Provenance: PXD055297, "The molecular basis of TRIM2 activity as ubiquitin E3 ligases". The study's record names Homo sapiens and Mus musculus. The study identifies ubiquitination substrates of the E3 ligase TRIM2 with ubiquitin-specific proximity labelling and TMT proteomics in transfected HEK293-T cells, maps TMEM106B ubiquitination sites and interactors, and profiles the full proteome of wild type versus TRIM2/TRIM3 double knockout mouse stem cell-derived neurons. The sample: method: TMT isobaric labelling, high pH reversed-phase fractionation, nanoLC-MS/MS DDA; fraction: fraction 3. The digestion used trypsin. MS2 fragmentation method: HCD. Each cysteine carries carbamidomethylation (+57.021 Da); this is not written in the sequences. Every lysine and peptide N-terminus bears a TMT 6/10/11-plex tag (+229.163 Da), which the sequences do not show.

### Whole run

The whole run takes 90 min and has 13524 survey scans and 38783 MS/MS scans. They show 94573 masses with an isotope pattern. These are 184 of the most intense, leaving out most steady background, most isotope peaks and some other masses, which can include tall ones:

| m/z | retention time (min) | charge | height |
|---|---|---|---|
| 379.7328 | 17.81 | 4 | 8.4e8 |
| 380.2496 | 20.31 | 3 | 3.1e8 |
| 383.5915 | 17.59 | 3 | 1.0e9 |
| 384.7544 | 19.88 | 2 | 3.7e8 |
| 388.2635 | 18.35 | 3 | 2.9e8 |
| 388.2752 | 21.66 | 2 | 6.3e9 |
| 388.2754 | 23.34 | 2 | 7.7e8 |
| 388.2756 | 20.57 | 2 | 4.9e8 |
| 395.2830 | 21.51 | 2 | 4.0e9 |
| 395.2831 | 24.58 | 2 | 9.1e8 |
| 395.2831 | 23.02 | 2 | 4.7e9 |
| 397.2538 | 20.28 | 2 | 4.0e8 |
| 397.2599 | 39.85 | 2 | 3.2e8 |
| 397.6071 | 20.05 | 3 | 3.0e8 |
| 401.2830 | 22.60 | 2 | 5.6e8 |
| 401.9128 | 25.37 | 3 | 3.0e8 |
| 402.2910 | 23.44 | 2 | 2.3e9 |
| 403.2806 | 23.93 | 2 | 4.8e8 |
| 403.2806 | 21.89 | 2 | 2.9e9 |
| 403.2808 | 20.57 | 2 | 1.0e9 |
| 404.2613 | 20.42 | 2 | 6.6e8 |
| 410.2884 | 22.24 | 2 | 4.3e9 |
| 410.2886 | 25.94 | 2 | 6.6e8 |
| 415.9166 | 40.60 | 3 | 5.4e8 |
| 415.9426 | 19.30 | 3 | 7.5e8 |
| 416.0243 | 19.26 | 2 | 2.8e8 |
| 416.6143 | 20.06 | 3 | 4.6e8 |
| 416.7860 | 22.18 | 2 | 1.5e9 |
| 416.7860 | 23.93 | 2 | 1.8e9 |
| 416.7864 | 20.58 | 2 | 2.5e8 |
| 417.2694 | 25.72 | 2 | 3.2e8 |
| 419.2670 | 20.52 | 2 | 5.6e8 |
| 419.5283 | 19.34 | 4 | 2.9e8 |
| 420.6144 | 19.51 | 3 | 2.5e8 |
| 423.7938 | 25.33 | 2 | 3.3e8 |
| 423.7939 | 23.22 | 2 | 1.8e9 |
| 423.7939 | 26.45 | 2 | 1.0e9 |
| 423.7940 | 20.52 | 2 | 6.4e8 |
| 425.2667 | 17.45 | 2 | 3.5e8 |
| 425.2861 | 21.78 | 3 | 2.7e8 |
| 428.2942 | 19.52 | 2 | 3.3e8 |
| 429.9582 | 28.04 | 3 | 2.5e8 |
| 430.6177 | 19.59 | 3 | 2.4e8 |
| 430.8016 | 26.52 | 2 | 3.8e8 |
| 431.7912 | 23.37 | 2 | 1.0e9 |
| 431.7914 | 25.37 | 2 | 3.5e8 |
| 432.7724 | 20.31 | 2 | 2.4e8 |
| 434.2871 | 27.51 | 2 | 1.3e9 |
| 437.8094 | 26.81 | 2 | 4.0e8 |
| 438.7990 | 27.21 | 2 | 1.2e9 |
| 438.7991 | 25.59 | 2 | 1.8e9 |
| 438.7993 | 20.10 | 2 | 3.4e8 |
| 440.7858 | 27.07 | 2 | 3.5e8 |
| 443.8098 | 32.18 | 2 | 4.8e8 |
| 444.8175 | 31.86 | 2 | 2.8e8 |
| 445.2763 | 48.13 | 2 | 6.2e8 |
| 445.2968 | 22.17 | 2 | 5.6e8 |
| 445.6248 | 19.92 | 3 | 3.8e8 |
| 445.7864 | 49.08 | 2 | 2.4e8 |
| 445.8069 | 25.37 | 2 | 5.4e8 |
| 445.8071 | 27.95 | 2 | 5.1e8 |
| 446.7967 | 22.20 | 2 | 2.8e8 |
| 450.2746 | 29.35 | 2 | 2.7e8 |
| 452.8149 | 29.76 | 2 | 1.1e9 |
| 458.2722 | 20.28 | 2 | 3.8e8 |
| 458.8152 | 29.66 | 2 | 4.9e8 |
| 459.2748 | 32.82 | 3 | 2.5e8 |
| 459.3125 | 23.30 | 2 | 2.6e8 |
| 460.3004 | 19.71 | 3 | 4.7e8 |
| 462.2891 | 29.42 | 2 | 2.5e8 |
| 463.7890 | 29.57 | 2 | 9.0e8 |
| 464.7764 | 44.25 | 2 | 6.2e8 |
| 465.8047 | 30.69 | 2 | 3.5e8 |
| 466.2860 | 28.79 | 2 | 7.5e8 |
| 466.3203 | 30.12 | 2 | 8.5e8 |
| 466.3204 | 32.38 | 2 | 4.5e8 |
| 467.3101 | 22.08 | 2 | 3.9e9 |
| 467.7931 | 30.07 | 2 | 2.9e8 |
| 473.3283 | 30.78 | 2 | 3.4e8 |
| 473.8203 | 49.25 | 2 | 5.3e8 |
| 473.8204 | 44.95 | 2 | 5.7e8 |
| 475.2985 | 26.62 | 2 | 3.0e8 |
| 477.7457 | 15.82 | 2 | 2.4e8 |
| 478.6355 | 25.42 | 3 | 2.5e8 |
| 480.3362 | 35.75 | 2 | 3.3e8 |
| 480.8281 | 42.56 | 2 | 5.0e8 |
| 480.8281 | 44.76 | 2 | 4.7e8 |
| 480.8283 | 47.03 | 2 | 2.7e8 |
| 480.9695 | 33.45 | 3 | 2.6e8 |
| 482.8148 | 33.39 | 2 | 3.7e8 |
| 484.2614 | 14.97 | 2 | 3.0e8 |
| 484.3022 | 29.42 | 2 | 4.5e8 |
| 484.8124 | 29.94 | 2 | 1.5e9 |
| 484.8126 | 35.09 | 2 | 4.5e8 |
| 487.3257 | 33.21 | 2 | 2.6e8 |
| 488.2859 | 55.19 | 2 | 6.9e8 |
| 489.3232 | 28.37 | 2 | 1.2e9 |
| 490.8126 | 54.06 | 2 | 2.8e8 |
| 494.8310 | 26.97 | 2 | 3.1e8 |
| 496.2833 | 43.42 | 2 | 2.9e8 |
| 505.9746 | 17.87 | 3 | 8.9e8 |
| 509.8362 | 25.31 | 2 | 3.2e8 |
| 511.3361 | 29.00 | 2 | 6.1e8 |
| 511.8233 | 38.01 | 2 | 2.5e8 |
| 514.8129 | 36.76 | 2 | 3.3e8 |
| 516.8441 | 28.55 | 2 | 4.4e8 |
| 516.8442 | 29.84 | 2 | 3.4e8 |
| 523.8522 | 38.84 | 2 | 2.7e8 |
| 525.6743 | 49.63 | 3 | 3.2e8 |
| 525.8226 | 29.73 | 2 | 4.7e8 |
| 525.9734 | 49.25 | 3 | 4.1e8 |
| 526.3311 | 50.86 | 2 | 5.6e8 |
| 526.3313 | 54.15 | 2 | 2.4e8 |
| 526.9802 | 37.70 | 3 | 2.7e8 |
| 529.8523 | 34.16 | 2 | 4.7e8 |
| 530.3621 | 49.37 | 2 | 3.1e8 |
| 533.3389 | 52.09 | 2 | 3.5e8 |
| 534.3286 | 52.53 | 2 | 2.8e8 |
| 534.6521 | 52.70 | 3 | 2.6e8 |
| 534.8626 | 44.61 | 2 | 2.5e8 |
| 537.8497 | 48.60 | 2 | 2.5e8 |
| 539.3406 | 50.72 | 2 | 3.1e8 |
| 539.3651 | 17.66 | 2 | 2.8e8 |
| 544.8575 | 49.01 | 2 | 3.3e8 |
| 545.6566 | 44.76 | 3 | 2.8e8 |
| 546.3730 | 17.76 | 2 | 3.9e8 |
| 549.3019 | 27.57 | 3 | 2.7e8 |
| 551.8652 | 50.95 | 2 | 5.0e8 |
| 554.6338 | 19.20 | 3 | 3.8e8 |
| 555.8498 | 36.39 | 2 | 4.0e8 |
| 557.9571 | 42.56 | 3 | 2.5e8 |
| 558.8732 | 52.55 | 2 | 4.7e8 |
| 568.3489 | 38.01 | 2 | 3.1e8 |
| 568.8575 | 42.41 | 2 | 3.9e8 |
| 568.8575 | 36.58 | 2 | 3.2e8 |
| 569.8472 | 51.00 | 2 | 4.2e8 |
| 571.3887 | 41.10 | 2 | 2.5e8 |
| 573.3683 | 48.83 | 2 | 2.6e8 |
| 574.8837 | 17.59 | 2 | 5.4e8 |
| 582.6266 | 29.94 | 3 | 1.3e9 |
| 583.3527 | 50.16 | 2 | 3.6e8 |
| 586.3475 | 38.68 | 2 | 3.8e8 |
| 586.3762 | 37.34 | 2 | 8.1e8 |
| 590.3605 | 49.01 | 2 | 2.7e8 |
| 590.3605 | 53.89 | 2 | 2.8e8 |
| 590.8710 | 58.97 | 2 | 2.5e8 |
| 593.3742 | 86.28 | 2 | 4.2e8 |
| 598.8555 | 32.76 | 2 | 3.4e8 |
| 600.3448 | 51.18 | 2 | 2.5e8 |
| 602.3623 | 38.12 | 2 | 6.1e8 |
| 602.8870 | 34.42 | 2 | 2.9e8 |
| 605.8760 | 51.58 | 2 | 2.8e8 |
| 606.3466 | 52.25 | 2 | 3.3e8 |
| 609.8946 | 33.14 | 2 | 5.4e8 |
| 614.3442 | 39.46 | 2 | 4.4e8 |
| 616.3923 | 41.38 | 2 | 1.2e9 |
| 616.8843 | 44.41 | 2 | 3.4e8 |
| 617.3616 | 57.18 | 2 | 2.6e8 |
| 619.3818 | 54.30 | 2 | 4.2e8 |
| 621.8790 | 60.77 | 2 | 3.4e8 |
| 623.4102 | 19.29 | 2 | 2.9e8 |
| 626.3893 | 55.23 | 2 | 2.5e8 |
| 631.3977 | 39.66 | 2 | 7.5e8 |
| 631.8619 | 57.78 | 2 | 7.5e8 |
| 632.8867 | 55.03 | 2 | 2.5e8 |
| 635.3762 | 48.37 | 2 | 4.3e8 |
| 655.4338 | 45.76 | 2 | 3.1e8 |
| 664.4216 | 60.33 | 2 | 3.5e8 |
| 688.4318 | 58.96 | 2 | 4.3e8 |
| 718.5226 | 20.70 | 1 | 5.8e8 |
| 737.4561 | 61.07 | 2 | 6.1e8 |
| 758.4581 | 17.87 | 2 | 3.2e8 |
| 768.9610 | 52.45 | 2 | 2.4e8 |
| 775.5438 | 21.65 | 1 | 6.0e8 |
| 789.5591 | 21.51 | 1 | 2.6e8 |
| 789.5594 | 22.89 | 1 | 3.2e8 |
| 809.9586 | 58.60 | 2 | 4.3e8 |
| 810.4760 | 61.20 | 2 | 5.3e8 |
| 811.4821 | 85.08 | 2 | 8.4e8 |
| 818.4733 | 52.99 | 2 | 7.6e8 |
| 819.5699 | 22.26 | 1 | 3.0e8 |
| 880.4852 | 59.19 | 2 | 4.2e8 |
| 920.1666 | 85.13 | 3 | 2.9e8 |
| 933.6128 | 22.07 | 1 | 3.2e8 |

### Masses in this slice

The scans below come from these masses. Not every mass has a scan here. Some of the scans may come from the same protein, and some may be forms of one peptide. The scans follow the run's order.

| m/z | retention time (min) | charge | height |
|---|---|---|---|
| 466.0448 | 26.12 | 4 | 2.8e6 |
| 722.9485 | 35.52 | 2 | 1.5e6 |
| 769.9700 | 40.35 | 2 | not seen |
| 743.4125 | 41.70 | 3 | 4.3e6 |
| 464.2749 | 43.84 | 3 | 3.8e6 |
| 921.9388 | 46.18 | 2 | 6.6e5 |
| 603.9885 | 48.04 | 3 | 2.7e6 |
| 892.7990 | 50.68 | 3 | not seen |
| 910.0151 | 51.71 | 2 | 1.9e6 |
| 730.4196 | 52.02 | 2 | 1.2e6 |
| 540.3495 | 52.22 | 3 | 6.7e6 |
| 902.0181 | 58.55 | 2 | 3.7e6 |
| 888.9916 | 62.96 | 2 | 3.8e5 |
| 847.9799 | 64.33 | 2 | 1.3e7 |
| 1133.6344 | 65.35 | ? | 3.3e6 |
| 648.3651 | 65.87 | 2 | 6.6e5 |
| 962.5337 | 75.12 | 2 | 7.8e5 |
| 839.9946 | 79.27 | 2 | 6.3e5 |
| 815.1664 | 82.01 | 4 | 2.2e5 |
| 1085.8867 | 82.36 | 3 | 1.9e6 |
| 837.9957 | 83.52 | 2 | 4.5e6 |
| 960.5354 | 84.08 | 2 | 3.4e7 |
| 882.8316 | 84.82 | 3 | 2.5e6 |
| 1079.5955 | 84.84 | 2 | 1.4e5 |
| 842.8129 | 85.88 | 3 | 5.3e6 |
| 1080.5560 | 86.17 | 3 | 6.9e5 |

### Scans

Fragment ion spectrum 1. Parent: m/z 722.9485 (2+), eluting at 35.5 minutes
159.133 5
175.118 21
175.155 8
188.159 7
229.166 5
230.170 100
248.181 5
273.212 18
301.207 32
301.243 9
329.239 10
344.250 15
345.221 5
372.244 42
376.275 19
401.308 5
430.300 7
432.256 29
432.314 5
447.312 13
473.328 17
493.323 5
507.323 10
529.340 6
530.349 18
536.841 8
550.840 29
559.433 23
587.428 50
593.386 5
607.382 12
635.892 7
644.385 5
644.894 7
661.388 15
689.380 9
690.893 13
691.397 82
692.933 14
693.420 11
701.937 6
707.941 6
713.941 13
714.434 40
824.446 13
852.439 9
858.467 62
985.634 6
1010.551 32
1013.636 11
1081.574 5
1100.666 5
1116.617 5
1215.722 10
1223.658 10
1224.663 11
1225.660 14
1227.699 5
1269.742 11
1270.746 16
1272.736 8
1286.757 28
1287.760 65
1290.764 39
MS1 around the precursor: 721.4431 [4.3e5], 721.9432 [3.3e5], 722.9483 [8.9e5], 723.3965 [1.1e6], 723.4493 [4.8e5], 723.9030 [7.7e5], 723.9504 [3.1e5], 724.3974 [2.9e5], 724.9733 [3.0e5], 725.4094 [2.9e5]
First choice: KPLSESLGR
Chance of being right: 0.95
From: Exosome complex component RRP4 (Exosc2, Q8VBV3)
Peak labels: [(175.118, "y1"), (230.170, "intact tag"), (345.221, "y3"), (432.256, "y4"), (507.323, "b5²⁺"), (550.840, "b6²⁺"), (559.433, "a1"), (587.428, "b1"), (607.382, "b7²⁺"), (635.892, "b8²⁺"), (713.941, "prec-H2O²⁺"), (714.434, "prec-NH3²⁺"), (858.467, "y8"), (1013.636, "b5"), (1100.666, "b6")]

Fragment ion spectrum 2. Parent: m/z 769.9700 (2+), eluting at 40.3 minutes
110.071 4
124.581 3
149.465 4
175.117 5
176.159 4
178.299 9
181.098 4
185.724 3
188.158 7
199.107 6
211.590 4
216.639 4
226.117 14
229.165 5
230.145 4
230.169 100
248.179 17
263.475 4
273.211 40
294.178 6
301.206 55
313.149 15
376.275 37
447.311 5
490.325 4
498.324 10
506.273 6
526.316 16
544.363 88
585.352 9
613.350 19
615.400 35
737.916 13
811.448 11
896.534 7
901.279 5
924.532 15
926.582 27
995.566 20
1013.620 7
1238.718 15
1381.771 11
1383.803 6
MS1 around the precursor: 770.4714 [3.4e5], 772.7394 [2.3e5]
First choice: APQSPTLAPAK
Chance of being right: 0.99
From: Coxsackievirus and adenovirus receptor homolog (Cxadr, P97792)
Peak labels: [(181.098, "PT-H2O internal"), (199.107, "PT internal"), (226.117, "PQ internal"), (230.169, "intact tag"), (273.211, "a1"), (301.206, "b1"), (313.149, "PQS internal"), (376.275, "y1"), (447.311, "y2"), (498.324, "a3"), (526.316, "b3"), (544.363, "y3"), (585.352, "a4"), (613.350, "b4"), (615.400, "y4"), (811.448, "b6"), (896.534, "a7"), (924.532, "b7"), (926.582, "y7"), (995.566, "b8"), (1013.620, "y8"), (1238.718, "y10")]

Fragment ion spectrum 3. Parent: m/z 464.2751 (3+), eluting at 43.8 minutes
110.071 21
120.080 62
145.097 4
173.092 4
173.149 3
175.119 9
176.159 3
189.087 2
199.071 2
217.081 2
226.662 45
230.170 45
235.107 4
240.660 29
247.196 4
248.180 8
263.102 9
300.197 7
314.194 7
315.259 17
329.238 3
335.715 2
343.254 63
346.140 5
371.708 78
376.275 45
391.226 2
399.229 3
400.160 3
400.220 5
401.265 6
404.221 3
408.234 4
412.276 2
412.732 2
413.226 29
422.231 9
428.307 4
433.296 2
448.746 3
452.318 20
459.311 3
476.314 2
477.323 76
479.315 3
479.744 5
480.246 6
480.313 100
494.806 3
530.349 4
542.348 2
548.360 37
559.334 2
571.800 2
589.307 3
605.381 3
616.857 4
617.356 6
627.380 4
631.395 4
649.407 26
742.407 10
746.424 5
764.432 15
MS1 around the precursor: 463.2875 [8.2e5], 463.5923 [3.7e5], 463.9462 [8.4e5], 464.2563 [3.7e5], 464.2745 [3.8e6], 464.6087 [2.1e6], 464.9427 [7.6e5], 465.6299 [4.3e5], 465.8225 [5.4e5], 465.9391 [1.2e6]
First choice: LHFDTATK
Chance of being right: 0.99
From: MKIAA0225 protein (Nup205, Q6ZQG1)
Peak labels: [(110.071, "Imm-H"), (120.080, "Imm-F"), (145.097, "TA-CO internal"), (173.092, "TA internal"), (189.087, "DT-CO internal"), (199.071, "DT-H2O internal"), (217.081, "DT internal"), (230.170, "intact tag"), (235.107, "FD-CO internal"), (240.660, "b2²⁺"), (263.102, "FD internal"), (314.194, "b3²⁺"), (315.259, "a1"), (343.254, "b1"), (371.708, "b4²⁺"), (376.275, "y1"), (400.160, "HFD internal"), (413.226, "b5-H2O²⁺"), (422.231, "b5²⁺"), (448.746, "b6-H2O²⁺"), (452.318, "a2"), (459.311, "y2-H2O"), (477.323, "y2"), (480.313, "b2"), (530.349, "y3-H2O"), (548.360, "y3"), (627.380, "b3"), (631.395, "y4-H2O"), (649.407, "y4"), (742.407, "b4"), (746.424, "y5-H2O"), (764.432, "y5")]

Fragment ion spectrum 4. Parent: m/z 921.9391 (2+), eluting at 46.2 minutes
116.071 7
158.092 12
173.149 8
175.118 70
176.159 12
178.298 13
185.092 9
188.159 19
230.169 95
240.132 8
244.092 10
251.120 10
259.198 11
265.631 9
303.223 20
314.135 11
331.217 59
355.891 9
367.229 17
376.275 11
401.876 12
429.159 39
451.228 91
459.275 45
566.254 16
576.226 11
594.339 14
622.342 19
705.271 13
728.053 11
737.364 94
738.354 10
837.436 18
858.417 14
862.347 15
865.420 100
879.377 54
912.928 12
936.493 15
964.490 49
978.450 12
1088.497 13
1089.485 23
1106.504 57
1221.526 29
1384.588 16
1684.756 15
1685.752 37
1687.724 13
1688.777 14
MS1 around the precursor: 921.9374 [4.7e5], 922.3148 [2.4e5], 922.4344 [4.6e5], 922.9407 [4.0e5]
First choice: TQYN(deam)QVPSEDFER
Chance of being right: 0.99
From: Coxsackievirus and adenovirus receptor homolog (Cxadr, P97792)
Peak labels: [(158.092, "y1-NH3"), (175.118, "y1"), (185.092, "PS internal"), (230.169, "intact tag"), (244.092, "N(deam)Q internal"), (303.223, "a1"), (314.135, "PSE internal"), (331.217, "b1"), (429.159, "PSED internal"), (451.228, "y3"), (459.275, "b2"), (566.254, "y4"), (576.226, "PSEDF internal"), (594.339, "a3"), (622.342, "b3"), (705.271, "PSEDFE internal"), (737.364, "b4"), (862.347, "y7-NH3"), (865.420, "b5"), (879.377, "y7"), (912.928, "prec-H2O²⁺"), (936.493, "a6"), (964.490, "b6"), (978.450, "y8"), (1088.497, "y9-H2O"), (1089.485, "y9-NH3"), (1106.504, "y9"), (1221.526, "y10"), (1384.588, "y11")]

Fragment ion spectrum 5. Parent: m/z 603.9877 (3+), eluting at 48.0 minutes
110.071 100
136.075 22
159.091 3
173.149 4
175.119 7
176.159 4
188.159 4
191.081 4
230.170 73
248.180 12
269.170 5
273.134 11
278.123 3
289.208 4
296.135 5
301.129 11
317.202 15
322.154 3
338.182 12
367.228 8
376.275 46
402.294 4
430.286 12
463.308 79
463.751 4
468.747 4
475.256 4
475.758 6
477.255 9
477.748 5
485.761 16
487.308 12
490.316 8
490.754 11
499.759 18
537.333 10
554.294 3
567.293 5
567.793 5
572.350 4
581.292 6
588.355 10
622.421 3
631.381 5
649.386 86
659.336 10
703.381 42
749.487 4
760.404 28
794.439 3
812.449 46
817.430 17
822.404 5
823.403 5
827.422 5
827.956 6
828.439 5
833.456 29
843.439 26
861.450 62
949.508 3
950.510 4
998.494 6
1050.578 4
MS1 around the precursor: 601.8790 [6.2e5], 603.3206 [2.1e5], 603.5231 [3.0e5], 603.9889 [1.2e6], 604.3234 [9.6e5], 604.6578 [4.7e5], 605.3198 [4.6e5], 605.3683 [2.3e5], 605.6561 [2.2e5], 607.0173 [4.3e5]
First choice: SLGTDGTHYWSK
Chance of being right: 0.99
From: Dihydropyrimidinase-related protein 1 (Crmp1, P97427)
Peak labels: [(110.071, "Imm-H"), (136.075, "Imm-Y"), (159.091, "Imm-W"), (230.170, "intact tag"), (273.134, "HY-CO internal"), (278.123, "GTH-H2O internal"), (289.208, "a1"), (296.135, "GTH internal"), (301.129, "HY internal"), (317.202, "b1"), (376.275, "y1"), (402.294, "a2"), (430.286, "b2"), (463.308, "y2"), (475.256, "y5²⁺"), (487.308, "b3"), (490.754, "b8-H2O²⁺"), (499.759, "b8²⁺"), (554.294, "y7²⁺"), (581.292, "b9²⁺"), (588.355, "b4"), (631.381, "y3-H2O"), (649.386, "y3"), (703.381, "b5"), (760.404, "b6"), (794.439, "y4-H2O"), (812.449, "y4"), (833.456, "a7"), (843.439, "b7-H2O"), (861.450, "b7"), (949.508, "y5"), (950.510, "y5 isotope")]

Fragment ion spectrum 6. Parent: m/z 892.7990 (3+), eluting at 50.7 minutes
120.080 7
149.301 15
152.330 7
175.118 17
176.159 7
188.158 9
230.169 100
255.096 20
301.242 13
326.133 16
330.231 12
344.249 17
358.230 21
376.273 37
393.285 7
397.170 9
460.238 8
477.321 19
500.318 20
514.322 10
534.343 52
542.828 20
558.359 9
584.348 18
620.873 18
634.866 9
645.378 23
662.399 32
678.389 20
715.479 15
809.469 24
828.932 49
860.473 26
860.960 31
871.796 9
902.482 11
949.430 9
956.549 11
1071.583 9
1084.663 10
First choice: QKPSQGM(ox)TSADDFFQGTK
Chance of being right: 0.99
From: Dihydropyrimidinase-related protein 1 (Crmp1, P97427)
Peak labels: [(120.080, "Imm-F"), (230.169, "intact tag"), (330.231, "a1"), (358.230, "b1"), (376.273, "y1"), (477.321, "y2"), (514.322, "b5²⁺"), (534.343, "y3"), (542.828, "b6²⁺"), (645.378, "y4-NH3"), (662.399, "y4"), (715.479, "b2"), (809.469, "y5"), (956.549, "y6"), (1071.583, "y7"), (1084.663, "b6")]

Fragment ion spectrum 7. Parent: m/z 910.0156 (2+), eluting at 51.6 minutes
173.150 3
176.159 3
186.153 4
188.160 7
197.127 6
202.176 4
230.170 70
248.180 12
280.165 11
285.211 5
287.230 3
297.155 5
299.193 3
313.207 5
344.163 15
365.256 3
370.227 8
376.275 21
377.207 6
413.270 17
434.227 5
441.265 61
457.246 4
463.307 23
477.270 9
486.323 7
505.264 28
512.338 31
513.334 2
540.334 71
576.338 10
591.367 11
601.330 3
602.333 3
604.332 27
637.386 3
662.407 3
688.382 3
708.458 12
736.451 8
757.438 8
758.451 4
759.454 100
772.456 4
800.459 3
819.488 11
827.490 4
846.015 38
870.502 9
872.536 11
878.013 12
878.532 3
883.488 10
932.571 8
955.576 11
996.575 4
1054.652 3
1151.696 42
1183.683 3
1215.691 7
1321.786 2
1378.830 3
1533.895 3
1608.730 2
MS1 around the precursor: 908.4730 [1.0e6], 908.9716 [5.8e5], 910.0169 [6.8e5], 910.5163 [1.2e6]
First choice: M(ox)GAVPVM(ox)IPAQSK
Chance of being right: 0.99
From: Coxsackievirus and adenovirus receptor homolog (Cxadr, P97792)
Peak labels: [(230.170, "intact tag"), (297.155, "PAQ internal"), (344.163, "PVM(ox) internal"), (370.227, "b2-CH4SO"), (376.275, "y1"), (377.207, "b1"), (434.227, "b2"), (441.265, "b3-CH4SO"), (457.246, "PVM(ox)I internal"), (463.307, "y2"), (477.270, "a3"), (505.264, "b3"), (540.334, "b4-CH4SO"), (576.338, "a4"), (591.367, "y3"), (604.332, "b4"), (637.386, "b5-CH4SO"), (662.407, "y4"), (736.451, "b6-CH4SO"), (759.454, "y5"), (772.456, "a6"), (800.459, "b6"), (872.536, "y6"), (878.013, "prec-CH4SO²⁺"), (883.488, "b7-CH4SO"), (955.576, "y7-CH4SO"), (996.575, "b8-CH4SO"), (1054.652, "y8-CH4SO"), (1151.696, "y9-CH4SO"), (1215.691, "y9"), (1378.830, "y12-CH4SO")]

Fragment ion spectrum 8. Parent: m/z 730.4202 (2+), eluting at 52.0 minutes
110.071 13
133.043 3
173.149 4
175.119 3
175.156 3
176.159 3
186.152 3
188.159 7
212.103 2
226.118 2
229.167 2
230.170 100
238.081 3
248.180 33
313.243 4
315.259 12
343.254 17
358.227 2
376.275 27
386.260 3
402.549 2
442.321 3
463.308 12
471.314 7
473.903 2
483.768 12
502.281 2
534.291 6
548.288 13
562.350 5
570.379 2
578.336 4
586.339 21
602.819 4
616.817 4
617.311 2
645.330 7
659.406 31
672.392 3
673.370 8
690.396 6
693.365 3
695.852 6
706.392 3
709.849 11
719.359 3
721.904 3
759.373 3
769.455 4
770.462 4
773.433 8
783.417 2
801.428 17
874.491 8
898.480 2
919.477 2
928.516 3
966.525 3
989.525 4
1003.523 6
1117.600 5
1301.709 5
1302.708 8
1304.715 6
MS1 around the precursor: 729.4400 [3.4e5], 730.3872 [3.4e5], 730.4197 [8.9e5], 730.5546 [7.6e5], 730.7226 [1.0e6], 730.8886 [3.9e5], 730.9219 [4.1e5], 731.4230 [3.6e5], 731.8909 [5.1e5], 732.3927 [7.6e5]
First choice: LQDSQPWK
Chance of being right: 0.99
From: MKIAA0225 protein (Nup205, Q6ZQG1)
Peak labels: [(230.170, "intact tag"), (315.259, "a1"), (343.254, "b1"), (376.275, "y1"), (471.314, "b2"), (562.350, "y2"), (586.339, "b3"), (659.406, "y3"), (673.370, "b4"), (721.904, "prec-NH3²⁺"), (769.455, "y4-H2O"), (773.433, "a5"), (783.417, "b5-H2O"), (801.428, "b5"), (874.491, "y5"), (898.480, "b6"), (989.525, "y6")]

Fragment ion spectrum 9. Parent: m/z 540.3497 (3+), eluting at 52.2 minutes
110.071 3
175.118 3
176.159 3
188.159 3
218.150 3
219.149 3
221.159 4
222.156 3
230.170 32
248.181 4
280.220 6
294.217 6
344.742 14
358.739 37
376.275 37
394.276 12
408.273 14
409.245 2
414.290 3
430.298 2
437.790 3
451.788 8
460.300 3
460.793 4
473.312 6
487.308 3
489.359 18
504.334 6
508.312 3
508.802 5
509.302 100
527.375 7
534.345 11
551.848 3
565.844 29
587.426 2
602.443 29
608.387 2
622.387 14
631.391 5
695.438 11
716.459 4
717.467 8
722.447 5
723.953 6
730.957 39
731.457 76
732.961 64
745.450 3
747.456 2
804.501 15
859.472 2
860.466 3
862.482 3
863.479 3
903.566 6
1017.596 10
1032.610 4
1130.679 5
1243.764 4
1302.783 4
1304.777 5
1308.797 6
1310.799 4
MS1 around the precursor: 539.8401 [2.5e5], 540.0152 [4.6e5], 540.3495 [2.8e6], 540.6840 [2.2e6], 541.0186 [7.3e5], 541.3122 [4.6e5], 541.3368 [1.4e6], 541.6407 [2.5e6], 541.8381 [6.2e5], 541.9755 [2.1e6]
First choice: KEVSDLIK
Chance of being right: 0.99
From: MKIAA0225 protein (Nup205, Q6ZQG1)
Peak labels: [(230.170, "intact tag"), (294.217, "b1²⁺"), (358.739, "b2²⁺"), (376.275, "y1"), (408.273, "b3²⁺"), (451.788, "b4²⁺"), (489.359, "y2"), (509.302, "b5²⁺"), (534.345, "prec-H2O³⁺"), (565.844, "b6²⁺"), (587.426, "b1"), (602.443, "y3"), (622.387, "b7²⁺"), (717.467, "y4"), (804.501, "y5"), (903.566, "y6"), (1017.596, "b5"), (1032.610, "y7"), (1130.679, "b6"), (1243.764, "b7")]

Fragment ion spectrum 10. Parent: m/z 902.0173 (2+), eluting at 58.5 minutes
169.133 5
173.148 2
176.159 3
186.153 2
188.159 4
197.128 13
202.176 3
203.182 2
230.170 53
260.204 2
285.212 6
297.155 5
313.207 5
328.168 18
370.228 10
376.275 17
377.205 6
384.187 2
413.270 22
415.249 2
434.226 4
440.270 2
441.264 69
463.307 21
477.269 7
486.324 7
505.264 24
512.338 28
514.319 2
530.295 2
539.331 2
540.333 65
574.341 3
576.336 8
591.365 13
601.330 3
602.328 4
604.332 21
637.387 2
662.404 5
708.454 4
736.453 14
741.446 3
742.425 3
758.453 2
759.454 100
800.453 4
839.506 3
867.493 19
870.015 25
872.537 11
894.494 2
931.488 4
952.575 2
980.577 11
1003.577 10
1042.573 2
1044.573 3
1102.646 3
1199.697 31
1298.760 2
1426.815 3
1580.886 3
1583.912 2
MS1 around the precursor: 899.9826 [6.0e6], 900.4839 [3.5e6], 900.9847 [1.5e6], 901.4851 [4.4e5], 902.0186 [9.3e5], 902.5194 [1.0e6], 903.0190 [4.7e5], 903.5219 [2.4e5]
Relative to scan 7, the neutral mass is about 16.00 Da lighter. Shared peaks include scan 7's b4, b6, y1, y2, y3, y4, y5 and y6. Shifted by that mass: scan 7's y9 to 1199.697.
First choice: M(ox)GAVPVMIPAQSK
Chance of being right: 0.99
From: Coxsackievirus and adenovirus receptor homolog (Cxadr, P97792)
Peak labels: [(169.133, "VP-CO internal"), (197.128, "VP internal"), (230.170, "intact tag"), (297.155, "PAQ internal"), (328.168, "PVM internal"), (370.228, "b2-CH4SO"), (376.275, "y1"), (377.205, "b1"), (384.187, "PAQS internal"), (434.226, "b2"), (441.264, "b3-CH4SO"), (463.307, "y2"), (477.269, "a3"), (505.264, "b3"), (540.333, "b4-CH4SO"), (574.341, "y3-NH3"), (576.336, "a4"), (591.365, "y3"), (604.332, "b4"), (637.387, "b5-CH4SO"), (662.404, "y4"), (736.453, "b6-CH4SO"), (741.446, "y5-H2O"), (742.425, "y5-NH3"), (759.454, "y5"), (800.453, "b6"), (867.493, "b7-CH4SO"), (870.015, "prec-CH4SO²⁺"), (872.537, "y6"), (931.488, "b7"), (980.577, "b8-CH4SO"), (1003.577, "y7"), (1044.573, "b8"), (1102.646, "y8"), (1199.697, "y9"), (1298.760, "y10"), (1426.815, "y12")]

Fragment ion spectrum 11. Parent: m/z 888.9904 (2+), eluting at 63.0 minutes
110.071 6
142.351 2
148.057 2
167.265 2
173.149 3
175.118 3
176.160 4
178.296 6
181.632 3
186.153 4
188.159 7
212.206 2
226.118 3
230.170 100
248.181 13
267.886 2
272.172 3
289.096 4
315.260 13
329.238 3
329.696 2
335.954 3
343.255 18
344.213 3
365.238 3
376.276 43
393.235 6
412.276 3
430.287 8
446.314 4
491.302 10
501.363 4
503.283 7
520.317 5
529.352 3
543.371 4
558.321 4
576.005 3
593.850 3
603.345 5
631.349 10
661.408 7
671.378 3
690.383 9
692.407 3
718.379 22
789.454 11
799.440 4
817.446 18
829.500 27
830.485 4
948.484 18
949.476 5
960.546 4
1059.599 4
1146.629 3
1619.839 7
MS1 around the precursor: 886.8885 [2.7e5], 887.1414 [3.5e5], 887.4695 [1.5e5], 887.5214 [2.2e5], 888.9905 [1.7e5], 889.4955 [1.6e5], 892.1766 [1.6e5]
First choice: LCQSVMPAGIDK
Chance of being right: 0.99
From: MKIAA0225 protein (Nup205, Q6ZQG1)
Peak labels: [(226.118, "PAG internal"), (230.170, "intact tag"), (289.096, "CQ internal"), (315.260, "a1"), (343.255, "b1"), (376.276, "y1"), (491.302, "y2"), (503.283, "b2"), (603.345, "a3"), (631.349, "b3"), (661.408, "y4"), (690.383, "a4"), (718.379, "b4"), (789.454, "a5"), (799.440, "b5-H2O"), (817.446, "b5"), (829.500, "y6"), (948.484, "b6"), (960.546, "y7"), (1059.599, "y8"), (1146.629, "y9")]

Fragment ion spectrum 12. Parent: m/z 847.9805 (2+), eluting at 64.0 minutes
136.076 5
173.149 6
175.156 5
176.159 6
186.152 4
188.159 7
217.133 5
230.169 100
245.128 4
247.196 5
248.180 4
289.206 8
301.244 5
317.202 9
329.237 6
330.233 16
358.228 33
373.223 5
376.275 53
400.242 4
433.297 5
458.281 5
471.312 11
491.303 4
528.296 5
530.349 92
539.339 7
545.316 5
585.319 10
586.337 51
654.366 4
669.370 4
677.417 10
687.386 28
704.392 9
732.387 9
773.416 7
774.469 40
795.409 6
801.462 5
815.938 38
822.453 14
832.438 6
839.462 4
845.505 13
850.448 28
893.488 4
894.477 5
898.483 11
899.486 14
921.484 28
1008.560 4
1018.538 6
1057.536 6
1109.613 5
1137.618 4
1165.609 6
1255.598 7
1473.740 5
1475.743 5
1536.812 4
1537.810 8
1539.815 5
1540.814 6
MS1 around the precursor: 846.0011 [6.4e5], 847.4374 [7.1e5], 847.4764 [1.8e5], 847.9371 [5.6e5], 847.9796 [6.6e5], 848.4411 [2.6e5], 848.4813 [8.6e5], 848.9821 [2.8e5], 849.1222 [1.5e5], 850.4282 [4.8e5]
First choice: QLDTYAPFPGK
Chance of being right: 0.99
From: MKIAA0225 protein (Nup205, Q6ZQG1)
Peak labels: [(136.076, "Imm-Y"), (217.133, "PF-CO internal"), (230.169, "intact tag"), (245.128, "PF internal"), (330.233, "a1"), (358.228, "b1"), (376.275, "y1"), (433.297, "y2"), (471.312, "b2"), (530.349, "y3"), (586.337, "b3"), (669.370, "y10²⁺"), (677.417, "y4"), (687.386, "b4"), (774.469, "y5"), (822.453, "a5"), (832.438, "b5-H2O"), (839.462, "prec-NH3²⁺"), (845.505, "y6"), (850.448, "b5"), (893.488, "a6"), (921.484, "b6"), (1008.560, "y7"), (1018.538, "b7"), (1109.613, "y8"), (1137.618, "a8"), (1165.609, "b8")]

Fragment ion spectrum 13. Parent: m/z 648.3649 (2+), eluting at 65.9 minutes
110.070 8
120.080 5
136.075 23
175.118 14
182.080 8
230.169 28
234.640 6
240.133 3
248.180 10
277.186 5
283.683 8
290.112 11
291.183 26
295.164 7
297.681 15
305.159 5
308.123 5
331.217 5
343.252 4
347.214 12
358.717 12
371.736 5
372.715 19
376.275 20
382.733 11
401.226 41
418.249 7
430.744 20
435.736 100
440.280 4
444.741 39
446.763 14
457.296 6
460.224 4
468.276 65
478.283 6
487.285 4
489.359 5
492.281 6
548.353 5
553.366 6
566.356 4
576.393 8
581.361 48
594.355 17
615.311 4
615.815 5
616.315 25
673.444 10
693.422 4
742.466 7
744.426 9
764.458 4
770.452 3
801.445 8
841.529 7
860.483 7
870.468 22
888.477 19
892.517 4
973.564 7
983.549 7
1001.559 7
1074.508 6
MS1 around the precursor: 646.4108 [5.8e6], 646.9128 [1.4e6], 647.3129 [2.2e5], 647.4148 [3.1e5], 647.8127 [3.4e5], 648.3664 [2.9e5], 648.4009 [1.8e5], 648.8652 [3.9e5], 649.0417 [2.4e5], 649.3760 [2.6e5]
First choice: THLYGSLLY
Chance of being right: 0.99
From: MKIAA0225 protein (Nup205, Q6ZQG1)
Peak labels: [(110.070, "Imm-H"), (136.075, "Imm-Y"), (182.080, "y1"), (230.169, "intact tag"), (290.112, "YGS-H2O internal"), (295.164, "y2"), (308.123, "YGS internal"), (331.217, "b1"), (372.715, "b4²⁺"), (401.226, "b5²⁺"), (435.736, "b6-H2O²⁺"), (440.280, "a2"), (444.741, "b6²⁺"), (468.276, "b2"), (492.281, "b7-H2O²⁺"), (553.366, "a3"), (581.361, "b3"), (744.426, "b4"), (801.445, "b5"), (860.483, "a6"), (870.468, "b6-H2O"), (888.477, "b6"), (973.564, "a7"), (983.549, "b7-H2O"), (1001.559, "b7")]

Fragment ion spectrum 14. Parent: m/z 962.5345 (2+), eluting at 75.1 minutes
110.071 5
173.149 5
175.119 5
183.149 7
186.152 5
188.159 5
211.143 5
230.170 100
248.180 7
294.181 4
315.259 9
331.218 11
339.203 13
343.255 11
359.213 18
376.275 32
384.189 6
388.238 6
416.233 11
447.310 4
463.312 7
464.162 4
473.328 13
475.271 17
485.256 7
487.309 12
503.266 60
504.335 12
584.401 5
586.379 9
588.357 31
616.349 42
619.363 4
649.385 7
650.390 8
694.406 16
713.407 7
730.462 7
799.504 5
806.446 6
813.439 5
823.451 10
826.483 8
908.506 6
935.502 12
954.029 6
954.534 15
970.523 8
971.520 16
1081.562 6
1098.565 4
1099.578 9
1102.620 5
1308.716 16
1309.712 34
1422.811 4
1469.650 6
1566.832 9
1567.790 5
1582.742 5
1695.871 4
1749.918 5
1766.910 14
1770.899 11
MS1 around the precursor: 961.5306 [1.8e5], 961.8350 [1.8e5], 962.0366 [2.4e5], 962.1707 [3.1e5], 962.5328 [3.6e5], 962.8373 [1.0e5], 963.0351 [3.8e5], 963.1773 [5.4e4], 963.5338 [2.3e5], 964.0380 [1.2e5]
First choice: EGSLPLQFEW(kyn)QK
Chance of being right: 0.90
From: Coxsackievirus and adenovirus receptor homolog (Cxadr, P97792)
Peak labels: [(183.149, "LP-CO internal"), (211.143, "LP internal"), (230.170, "intact tag"), (331.218, "a1"), (339.203, "PLQ internal"), (359.213, "b1"), (376.275, "y1"), (388.238, "a2"), (416.233, "b2"), (475.271, "a3"), (485.256, "b3-H2O"), (487.309, "y2-NH3"), (503.266, "b3"), (504.335, "y2"), (588.357, "a4"), (616.349, "b4"), (694.406, "y3"), (713.407, "b5"), (823.451, "y4"), (826.483, "b6"), (954.029, "prec-NH3²⁺"), (954.534, "b7"), (970.523, "y5"), (1081.562, "y6-NH3"), (1098.565, "y6"), (1308.716, "y8")]

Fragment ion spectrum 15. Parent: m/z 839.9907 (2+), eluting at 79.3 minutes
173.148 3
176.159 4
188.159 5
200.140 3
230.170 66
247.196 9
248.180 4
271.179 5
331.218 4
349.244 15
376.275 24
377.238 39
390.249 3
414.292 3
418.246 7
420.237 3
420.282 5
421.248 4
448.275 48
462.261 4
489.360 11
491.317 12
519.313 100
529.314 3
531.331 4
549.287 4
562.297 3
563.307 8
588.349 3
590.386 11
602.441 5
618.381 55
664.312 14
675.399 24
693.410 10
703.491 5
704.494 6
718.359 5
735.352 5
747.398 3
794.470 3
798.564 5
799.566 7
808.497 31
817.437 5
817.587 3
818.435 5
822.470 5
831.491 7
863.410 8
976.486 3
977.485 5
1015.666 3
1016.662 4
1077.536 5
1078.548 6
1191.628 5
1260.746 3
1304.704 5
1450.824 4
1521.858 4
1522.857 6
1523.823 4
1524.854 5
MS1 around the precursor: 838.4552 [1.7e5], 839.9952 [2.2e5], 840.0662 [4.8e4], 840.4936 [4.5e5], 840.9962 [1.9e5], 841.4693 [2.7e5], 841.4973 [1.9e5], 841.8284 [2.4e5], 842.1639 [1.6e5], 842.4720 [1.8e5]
First choice: W(kyn)EDAQITLLK
Chance of being right: 0.40
From: Sorting nexin-2 (Snx2, Q9CWK8), if the peptide is right
Peak labels: [(230.170, "intact tag"), (376.275, "y1"), (420.237, "b1"), (489.360, "y2"), (549.287, "b2"), (602.441, "y3"), (664.312, "b3"), (703.491, "y4"), (735.352, "b4"), (798.564, "y5-H2O"), (863.410, "b5"), (976.486, "b6"), (1015.666, "y7"), (1077.536, "b7"), (1078.548, "b7 isotope")]

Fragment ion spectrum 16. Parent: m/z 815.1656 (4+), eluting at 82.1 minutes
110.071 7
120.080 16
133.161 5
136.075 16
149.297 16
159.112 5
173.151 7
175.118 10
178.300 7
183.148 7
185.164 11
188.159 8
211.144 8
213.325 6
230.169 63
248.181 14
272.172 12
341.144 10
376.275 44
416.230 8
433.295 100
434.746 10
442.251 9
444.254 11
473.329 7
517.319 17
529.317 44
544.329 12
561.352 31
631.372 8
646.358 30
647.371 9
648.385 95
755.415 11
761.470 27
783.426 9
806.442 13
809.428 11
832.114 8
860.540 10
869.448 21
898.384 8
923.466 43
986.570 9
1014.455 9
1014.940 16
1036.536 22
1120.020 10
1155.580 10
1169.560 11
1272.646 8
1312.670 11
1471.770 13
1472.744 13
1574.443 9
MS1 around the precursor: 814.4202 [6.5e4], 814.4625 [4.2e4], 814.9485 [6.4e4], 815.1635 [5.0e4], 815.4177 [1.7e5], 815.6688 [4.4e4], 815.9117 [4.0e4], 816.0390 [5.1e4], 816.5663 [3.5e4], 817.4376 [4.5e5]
First choice: STVEYNIFEGM(ox)ECHGSPLVVISQGK at M+2
Chance of being right: 0.90
Competing matches: STVEYNIFEGMECHGSP(ox)LVVISQGK at M+2 (confidence 0.05)
Too few site-determining ions to place the modification firmly.
From: Dihydropyrimidinase-related protein 1 (Crmp1, P97427)
Peak labels for the first candidate: [(110.071, "Imm-H"), (120.080, "Imm-F"), (136.075, "Imm-Y"), (183.148, "PL-CO internal"), (211.144, "PL internal"), (230.169, "intact tag"), (376.275, "y1"), (433.295, "y2"), (517.319, "b3"), (544.329, "y3-NH3"), (561.352, "y3"), (646.358, "b4"), (648.385, "y4"), (761.470, "y5"), (809.428, "b5"), (860.540, "y6"), (923.466, "b6"), (1036.536, "b7"), (1312.670, "b9")]

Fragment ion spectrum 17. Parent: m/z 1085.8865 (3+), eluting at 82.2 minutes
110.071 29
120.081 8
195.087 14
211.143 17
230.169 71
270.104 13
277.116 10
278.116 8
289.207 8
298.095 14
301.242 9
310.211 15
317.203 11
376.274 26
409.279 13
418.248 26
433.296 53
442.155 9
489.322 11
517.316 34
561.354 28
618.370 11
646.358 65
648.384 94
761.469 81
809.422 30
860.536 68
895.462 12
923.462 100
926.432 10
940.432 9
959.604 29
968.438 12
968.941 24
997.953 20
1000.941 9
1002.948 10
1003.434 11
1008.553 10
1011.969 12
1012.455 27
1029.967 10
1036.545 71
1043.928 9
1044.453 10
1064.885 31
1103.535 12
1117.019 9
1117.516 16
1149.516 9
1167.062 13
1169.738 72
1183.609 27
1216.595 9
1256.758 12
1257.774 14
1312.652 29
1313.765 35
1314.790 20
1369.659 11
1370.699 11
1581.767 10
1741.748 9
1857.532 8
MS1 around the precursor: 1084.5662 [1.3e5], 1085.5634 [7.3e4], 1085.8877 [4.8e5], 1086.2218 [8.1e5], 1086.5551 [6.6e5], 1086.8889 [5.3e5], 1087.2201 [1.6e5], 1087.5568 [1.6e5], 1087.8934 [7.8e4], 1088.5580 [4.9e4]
First choice: STVEYNIFEGM(ox)ECHGSPLVVISQGK
Chance of being right: 0.99
From: Dihydropyrimidinase-related protein 1 (Crmp1, P97427)
Peak labels: [(110.071, "Imm-H"), (120.081, "Imm-F"), (195.087, "HG internal"), (211.143, "PL internal"), (230.169, "intact tag"), (277.116, "FE internal"), (289.207, "a1"), (298.095, "CH internal"), (310.211, "PLV internal"), (317.203, "b1"), (376.274, "y1"), (409.279, "PLVV internal"), (418.248, "b2"), (433.296, "y2"), (489.322, "a3"), (517.316, "b3"), (561.354, "y3"), (646.358, "b4"), (648.384, "y4"), (761.469, "y5"), (809.422, "b5"), (860.536, "y6"), (923.462, "b6"), (959.604, "y7"), (1008.553, "a7"), (1036.545, "b7"), (1169.738, "y9"), (1183.609, "b8"), (1312.652, "b9")]

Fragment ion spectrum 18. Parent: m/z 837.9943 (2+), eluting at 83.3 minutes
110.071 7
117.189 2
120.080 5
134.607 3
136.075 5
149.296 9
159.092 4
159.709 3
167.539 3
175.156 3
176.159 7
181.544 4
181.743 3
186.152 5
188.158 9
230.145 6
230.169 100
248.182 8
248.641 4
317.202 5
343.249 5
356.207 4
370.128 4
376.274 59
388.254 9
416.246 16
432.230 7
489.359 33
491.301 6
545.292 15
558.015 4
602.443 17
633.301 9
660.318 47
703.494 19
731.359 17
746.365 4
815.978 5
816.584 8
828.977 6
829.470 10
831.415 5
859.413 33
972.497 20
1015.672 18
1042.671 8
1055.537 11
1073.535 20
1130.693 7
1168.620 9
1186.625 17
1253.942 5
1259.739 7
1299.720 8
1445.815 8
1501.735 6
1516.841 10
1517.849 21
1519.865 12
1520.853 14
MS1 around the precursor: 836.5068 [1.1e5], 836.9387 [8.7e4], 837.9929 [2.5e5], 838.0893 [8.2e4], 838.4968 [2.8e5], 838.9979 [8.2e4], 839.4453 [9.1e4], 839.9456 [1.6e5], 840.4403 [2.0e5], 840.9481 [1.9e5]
First choice: WEDAQITLLK
Chance of being right: 0.99
From: Sorting nexin-2 (Snx2, Q9CWK8)
Peak labels: [(159.092, "Imm-W"), (230.169, "intact tag"), (376.274, "y1"), (388.254, "a1"), (416.246, "b1"), (489.359, "y2"), (545.292, "b2"), (602.443, "y3"), (660.318, "b3"), (703.494, "y4"), (731.359, "b4"), (816.584, "y5"), (829.470, "prec-NH3²⁺"), (831.415, "a5"), (859.413, "b5"), (972.497, "b6"), (1015.672, "y7"), (1055.537, "b7-H2O"), (1073.535, "b7"), (1130.693, "y8"), (1168.620, "b8-H2O"), (1186.625, "b8"), (1259.739, "y9"), (1299.720, "b9")]

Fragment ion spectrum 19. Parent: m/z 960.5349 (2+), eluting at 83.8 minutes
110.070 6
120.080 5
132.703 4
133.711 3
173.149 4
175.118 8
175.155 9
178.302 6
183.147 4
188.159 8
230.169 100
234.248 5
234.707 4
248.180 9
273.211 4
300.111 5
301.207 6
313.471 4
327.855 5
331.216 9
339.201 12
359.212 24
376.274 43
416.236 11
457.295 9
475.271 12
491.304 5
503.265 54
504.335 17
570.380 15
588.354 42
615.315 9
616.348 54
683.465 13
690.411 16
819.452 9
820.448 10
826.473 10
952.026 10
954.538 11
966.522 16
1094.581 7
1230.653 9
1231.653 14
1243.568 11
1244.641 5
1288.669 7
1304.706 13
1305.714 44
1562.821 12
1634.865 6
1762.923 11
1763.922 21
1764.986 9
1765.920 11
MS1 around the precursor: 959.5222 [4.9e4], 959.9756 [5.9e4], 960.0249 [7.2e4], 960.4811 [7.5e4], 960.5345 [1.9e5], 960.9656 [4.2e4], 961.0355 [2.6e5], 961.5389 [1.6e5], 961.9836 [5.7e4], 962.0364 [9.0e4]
Against scan 14, the neutral mass is about 4.00 Da lighter. The peaks in common include scan 14's b1, b2, b3, b4, b7, y1 and y2. Shifted by that mass: scan 14's y3 to 690.411, y4 to 819.452, y5 to 966.522, y6 to 1094.581, y8 to 1304.706.
First choice: EGSLPLQFEWQK
Chance of being right: 0.99
From: Coxsackievirus and adenovirus receptor homolog (Cxadr, P97792)
Peak labels: [(120.080, "Imm-F"), (230.169, "intact tag"), (331.216, "a1"), (339.201, "PLQ internal"), (359.212, "b1"), (376.274, "y1"), (416.236, "b2"), (475.271, "a3"), (503.265, "b3"), (504.335, "y2"), (588.354, "a4"), (615.315, "PLQFE internal"), (616.348, "b4"), (690.411, "y3"), (819.452, "y4"), (952.026, "prec-NH3²⁺"), (954.538, "b7"), (966.522, "y5"), (1094.581, "y6"), (1230.653, "b9"), (1304.706, "y8")]

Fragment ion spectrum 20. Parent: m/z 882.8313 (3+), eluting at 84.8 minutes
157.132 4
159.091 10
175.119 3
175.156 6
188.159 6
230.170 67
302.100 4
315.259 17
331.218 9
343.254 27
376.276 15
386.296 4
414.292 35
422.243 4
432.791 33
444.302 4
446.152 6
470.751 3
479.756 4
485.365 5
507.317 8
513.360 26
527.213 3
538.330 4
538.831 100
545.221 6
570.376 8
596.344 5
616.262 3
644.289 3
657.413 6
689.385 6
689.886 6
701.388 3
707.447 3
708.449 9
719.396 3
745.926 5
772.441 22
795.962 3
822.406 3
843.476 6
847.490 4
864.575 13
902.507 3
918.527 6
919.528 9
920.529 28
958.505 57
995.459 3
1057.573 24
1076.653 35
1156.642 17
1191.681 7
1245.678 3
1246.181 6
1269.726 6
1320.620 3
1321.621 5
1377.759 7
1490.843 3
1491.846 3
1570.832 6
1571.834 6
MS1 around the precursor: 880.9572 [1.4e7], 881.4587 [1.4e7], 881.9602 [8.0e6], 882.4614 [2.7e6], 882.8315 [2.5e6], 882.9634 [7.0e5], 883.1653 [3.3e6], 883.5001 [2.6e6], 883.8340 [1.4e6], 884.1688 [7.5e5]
First choice: IAVGSDADVVIWDPDKMK
Chance of being right: 0.99
From: Dihydropyrimidinase-related protein 1 (Crmp1, P97427)
Peak labels: [(159.091, "Imm-W"), (230.170, "intact tag"), (302.100, "DAD internal"), (315.259, "a1"), (343.254, "b1"), (376.276, "y1"), (386.296, "a2"), (414.292, "b2"), (432.791, "y3²⁺"), (485.365, "a3"), (507.317, "y2"), (513.360, "b3"), (538.831, "y5²⁺"), (570.376, "b4"), (596.344, "y6²⁺"), (657.413, "b5"), (689.385, "y7²⁺"), (689.886, "y7²⁺ isotope"), (701.388, "PDKM internal"), (745.926, "y8²⁺"), (772.441, "b6"), (843.476, "b7"), (864.575, "y3"), (902.507, "y11²⁺"), (958.505, "b8"), (1057.573, "b9"), (1076.653, "y5"), (1156.642, "b10"), (1191.681, "y6"), (1269.726, "b11"), (1377.759, "y7"), (1490.843, "y8"), (1491.846, "y8 isotope"), (1570.832, "b13"), (1571.834, "b13 isotope")]

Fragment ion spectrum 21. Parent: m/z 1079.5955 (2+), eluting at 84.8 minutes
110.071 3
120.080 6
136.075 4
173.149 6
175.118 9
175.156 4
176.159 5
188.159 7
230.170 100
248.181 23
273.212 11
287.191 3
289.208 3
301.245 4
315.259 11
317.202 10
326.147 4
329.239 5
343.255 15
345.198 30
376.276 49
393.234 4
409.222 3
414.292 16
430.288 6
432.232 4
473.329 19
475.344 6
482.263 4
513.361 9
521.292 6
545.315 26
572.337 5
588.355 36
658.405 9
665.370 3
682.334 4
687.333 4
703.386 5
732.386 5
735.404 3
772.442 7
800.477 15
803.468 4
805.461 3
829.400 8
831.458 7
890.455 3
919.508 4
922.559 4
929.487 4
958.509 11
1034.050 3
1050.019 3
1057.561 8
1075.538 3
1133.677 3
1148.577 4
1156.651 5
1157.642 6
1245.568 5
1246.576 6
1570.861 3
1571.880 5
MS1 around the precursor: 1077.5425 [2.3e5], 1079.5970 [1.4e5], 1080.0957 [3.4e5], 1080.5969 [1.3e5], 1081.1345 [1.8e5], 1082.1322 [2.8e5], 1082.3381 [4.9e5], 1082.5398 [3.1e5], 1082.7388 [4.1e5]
Compared with scan 20, the neutral mass is about 488.30 Da lighter. The peaks in common include that scan's b1, b2, b3, b6, b8, b9, b10 and y1. Moved by the same mass: that scan's y5 to 588.355 (y3 here), y6 to 703.386 (y4 here).
First choice: IAVGSDADVVIWDPDK
Chance of being right: 0.99
From: Dihydropyrimidinase-related protein 1 (Crmp1, P97427)
Peak labels: [(230.170, "intact tag"), (315.259, "a1"), (343.255, "b1"), (376.276, "y1"), (414.292, "b2"), (513.361, "b3"), (588.355, "y3"), (703.386, "y4"), (772.442, "b6"), (958.509, "b8"), (1057.561, "b9"), (1156.651, "b10")]

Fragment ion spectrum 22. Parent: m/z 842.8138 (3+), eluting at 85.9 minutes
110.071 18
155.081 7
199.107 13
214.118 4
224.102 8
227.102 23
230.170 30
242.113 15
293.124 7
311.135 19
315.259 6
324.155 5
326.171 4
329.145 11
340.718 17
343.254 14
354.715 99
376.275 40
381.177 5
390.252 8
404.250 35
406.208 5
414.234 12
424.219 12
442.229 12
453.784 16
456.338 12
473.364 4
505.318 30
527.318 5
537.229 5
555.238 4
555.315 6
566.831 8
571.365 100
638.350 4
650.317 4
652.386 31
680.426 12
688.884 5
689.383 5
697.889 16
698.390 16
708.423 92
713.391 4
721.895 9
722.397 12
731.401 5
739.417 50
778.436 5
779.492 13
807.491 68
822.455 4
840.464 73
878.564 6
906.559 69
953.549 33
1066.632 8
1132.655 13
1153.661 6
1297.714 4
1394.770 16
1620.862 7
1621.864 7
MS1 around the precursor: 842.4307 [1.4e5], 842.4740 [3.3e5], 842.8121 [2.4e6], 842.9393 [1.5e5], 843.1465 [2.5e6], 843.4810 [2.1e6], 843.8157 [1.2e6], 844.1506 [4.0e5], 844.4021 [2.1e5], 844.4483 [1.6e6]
First choice: IIDHVVPEPGSSLLTSFEK
Chance of being right: 0.99
From: Dihydropyrimidinase-related protein 1 (Crmp1, P97427)
Peak labels: [(110.071, "Imm-H"), (155.081, "PG internal"), (199.107, "PE-CO internal"), (224.102, "PGS-H2O internal"), (227.102, "PE internal"), (230.170, "intact tag"), (242.113, "PGS internal"), (315.259, "a1"), (324.155, "PEP internal"), (326.171, "VPE internal"), (329.145, "PGSS internal"), (343.254, "b1"), (354.715, "b4²⁺"), (376.275, "y1"), (381.177, "PEPG internal"), (404.250, "b5²⁺"), (442.229, "PGSSL internal"), (453.784, "b6²⁺"), (456.338, "b2"), (505.318, "y2"), (555.238, "PEPGSS internal"), (555.315, "PGSSLL internal"), (566.831, "b8²⁺"), (571.365, "b3"), (652.386, "y3"), (680.426, "a4"), (688.884, "y11-H2O²⁺"), (689.383, "y11-H2O²⁺ isotope"), (697.889, "y11²⁺"), (698.390, "y11²⁺ isotope"), (708.423, "b4"), (721.895, "b12-H2O²⁺"), (722.397, "y4-NH3"), (739.417, "y4"), (778.436, "b13-H2O²⁺"), (779.492, "a5"), (807.491, "b5"), (822.455, "y5-H2O"), (840.464, "y5"), (878.564, "a6"), (906.559, "b6"), (953.549, "y6"), (1066.632, "y7"), (1132.655, "b8"), (1153.661, "y8"), (1297.714, "y10"), (1394.770, "y11"), (1620.862, "y13"), (1621.864, "y13 isotope")]

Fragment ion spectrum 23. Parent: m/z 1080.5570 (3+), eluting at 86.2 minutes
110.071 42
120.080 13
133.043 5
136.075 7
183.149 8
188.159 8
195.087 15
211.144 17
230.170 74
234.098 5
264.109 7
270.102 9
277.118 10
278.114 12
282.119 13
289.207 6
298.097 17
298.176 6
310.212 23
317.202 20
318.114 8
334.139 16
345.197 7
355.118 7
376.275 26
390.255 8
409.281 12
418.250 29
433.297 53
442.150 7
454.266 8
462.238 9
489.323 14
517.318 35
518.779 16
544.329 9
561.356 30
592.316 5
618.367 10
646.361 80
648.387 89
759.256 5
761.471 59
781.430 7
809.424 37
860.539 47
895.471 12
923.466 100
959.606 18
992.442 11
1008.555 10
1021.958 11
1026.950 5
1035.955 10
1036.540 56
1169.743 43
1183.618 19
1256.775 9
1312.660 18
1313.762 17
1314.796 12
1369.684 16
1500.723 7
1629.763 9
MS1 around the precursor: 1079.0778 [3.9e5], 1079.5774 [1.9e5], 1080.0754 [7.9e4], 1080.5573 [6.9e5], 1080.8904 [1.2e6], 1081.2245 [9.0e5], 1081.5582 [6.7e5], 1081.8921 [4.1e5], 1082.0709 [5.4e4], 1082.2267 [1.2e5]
Relative to scan 17, the neutral mass is about 15.99 Da lighter. The peaks in common include scan 17's y1, y2, y3, y4, y5, y6, y7 and y9.
First choice: STVEYNIFEGMECHGSPLVVISQGK
Chance of being right: 0.99
From: Dihydropyrimidinase-related protein 1 (Crmp1, P97427)
Peak labels: [(110.071, "Imm-H"), (120.080, "Imm-F"), (133.043, "Imm-C(cam)"), (136.075, "Imm-Y"), (183.149, "PL-CO internal"), (195.087, "HG internal"), (211.144, "PL internal"), (230.170, "intact tag"), (264.109, "HGS-H2O internal"), (270.102, "CH-CO internal"), (277.118, "FE internal"), (278.114, "YN internal"), (282.119, "HGS internal"), (289.207, "a1"), (298.097, "CH internal"), (298.176, "SPL internal"), (310.212, "PLV internal"), (317.202, "b1"), (318.114, "EGM internal"), (334.139, "FEG internal"), (355.118, "CHG internal"), (376.275, "y1"), (390.255, "a2"), (409.281, "PLVV internal"), (418.250, "b2"), (433.297, "y2"), (442.150, "CHGS internal"), (489.323, "a3"), (517.318, "b3"), (544.329, "y3-NH3"), (561.356, "y3"), (618.367, "a4"), (646.361, "b4"), (648.387, "y4"), (761.471, "y5"), (781.430, "a5"), (809.424, "b5"), (860.539, "y6"), (895.471, "a6"), (923.466, "b6"), (959.606, "y7"), (992.442, "b15²⁺"), (1026.950, "b16-H2O²⁺"), (1035.955, "b16²⁺"), (1169.743, "y9"), (1183.618, "b8"), (1256.775, "y10"), (1312.660, "b9"), (1369.684, "b10"), (1500.723, "b11"), (1629.763, "b12")]

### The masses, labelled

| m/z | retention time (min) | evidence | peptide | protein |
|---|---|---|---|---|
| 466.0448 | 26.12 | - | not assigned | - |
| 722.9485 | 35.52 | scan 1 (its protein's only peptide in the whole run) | KPLSESLGR | Exosc2 (rests on one peptide) |
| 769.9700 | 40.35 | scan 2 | APQSPTLAPAK | Cxadr |
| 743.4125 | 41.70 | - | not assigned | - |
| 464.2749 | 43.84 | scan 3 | LHFDTATK | Nup205 |
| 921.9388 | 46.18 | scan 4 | TQYN(deam)QVPSEDFER | Cxadr |
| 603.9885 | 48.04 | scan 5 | SLGTDGTHYWSK | Crmp1 |
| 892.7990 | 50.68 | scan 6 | QKPSQGM(ox)TSADDFFQGTK | Crmp1 |
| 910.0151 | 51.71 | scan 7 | M(ox)GAVPVM(ox)IPAQSK | Cxadr |
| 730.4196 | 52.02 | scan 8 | LQDSQPWK | Nup205 |
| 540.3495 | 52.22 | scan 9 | KEVSDLIK | Nup205 |
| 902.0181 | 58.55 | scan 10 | M(ox)GAVPVMIPAQSK | Cxadr |
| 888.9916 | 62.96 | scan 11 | LCQSVMPAGIDK | Nup205 |
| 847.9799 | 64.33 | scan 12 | QLDTYAPFPGK | Nup205 |
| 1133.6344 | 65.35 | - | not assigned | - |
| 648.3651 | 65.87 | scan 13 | THLYGSLLY | Nup205 |
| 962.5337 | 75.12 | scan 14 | EGSLPLQFEW(kyn)QK | Cxadr |
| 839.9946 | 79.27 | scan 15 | W(kyn)EDAQITLLK (only a guess) | Snx2, if the peptide is right |
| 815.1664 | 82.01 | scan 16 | STVEYNIFEGM(ox)ECHGSPLVVISQGK at M+2 (site uncertain) | Crmp1 |
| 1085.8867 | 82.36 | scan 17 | STVEYNIFEGM(ox)ECHGSPLVVISQGK | Crmp1 |
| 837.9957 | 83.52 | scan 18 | WEDAQITLLK | Snx2 |
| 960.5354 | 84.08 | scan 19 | EGSLPLQFEWQK | Cxadr |
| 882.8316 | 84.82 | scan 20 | IAVGSDADVVIWDPDKMK | Crmp1 |
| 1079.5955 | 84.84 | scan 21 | IAVGSDADVVIWDPDK | Crmp1 |
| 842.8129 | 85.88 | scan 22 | IIDHVVPEPGSSLLTSFEK | Crmp1 |
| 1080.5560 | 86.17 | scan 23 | STVEYNIFEGMECHGSPLVVISQGK | Crmp1 |

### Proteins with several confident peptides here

- Scans 2, 4, 7, 10, 14 and 19: 4 peptides of Coxsackievirus and adenovirus receptor homolog (Cxadr, P97792). These scans cover residues 166-177, 316-339 and 348-360 of its 365 residues.
- Scans 3, 8, 9, 11, 12 and 13: 6 peptides of MKIAA0225 protein (Nup205, Q6ZQG1). These scans cover residues 274-281, 373-380, 888-898, 1229-1236, 1478-1486 and 1914-1925 of its 2067 residues.
- Scans 5, 6, 16, 17, 20, 21, 22 and 23: 6 peptides of Dihydropyrimidinase-related protein 1 (Crmp1, P97427). These scans cover residues 77-94, 104-122, 282-293, 401-418 and 427-451 of its 572 residues.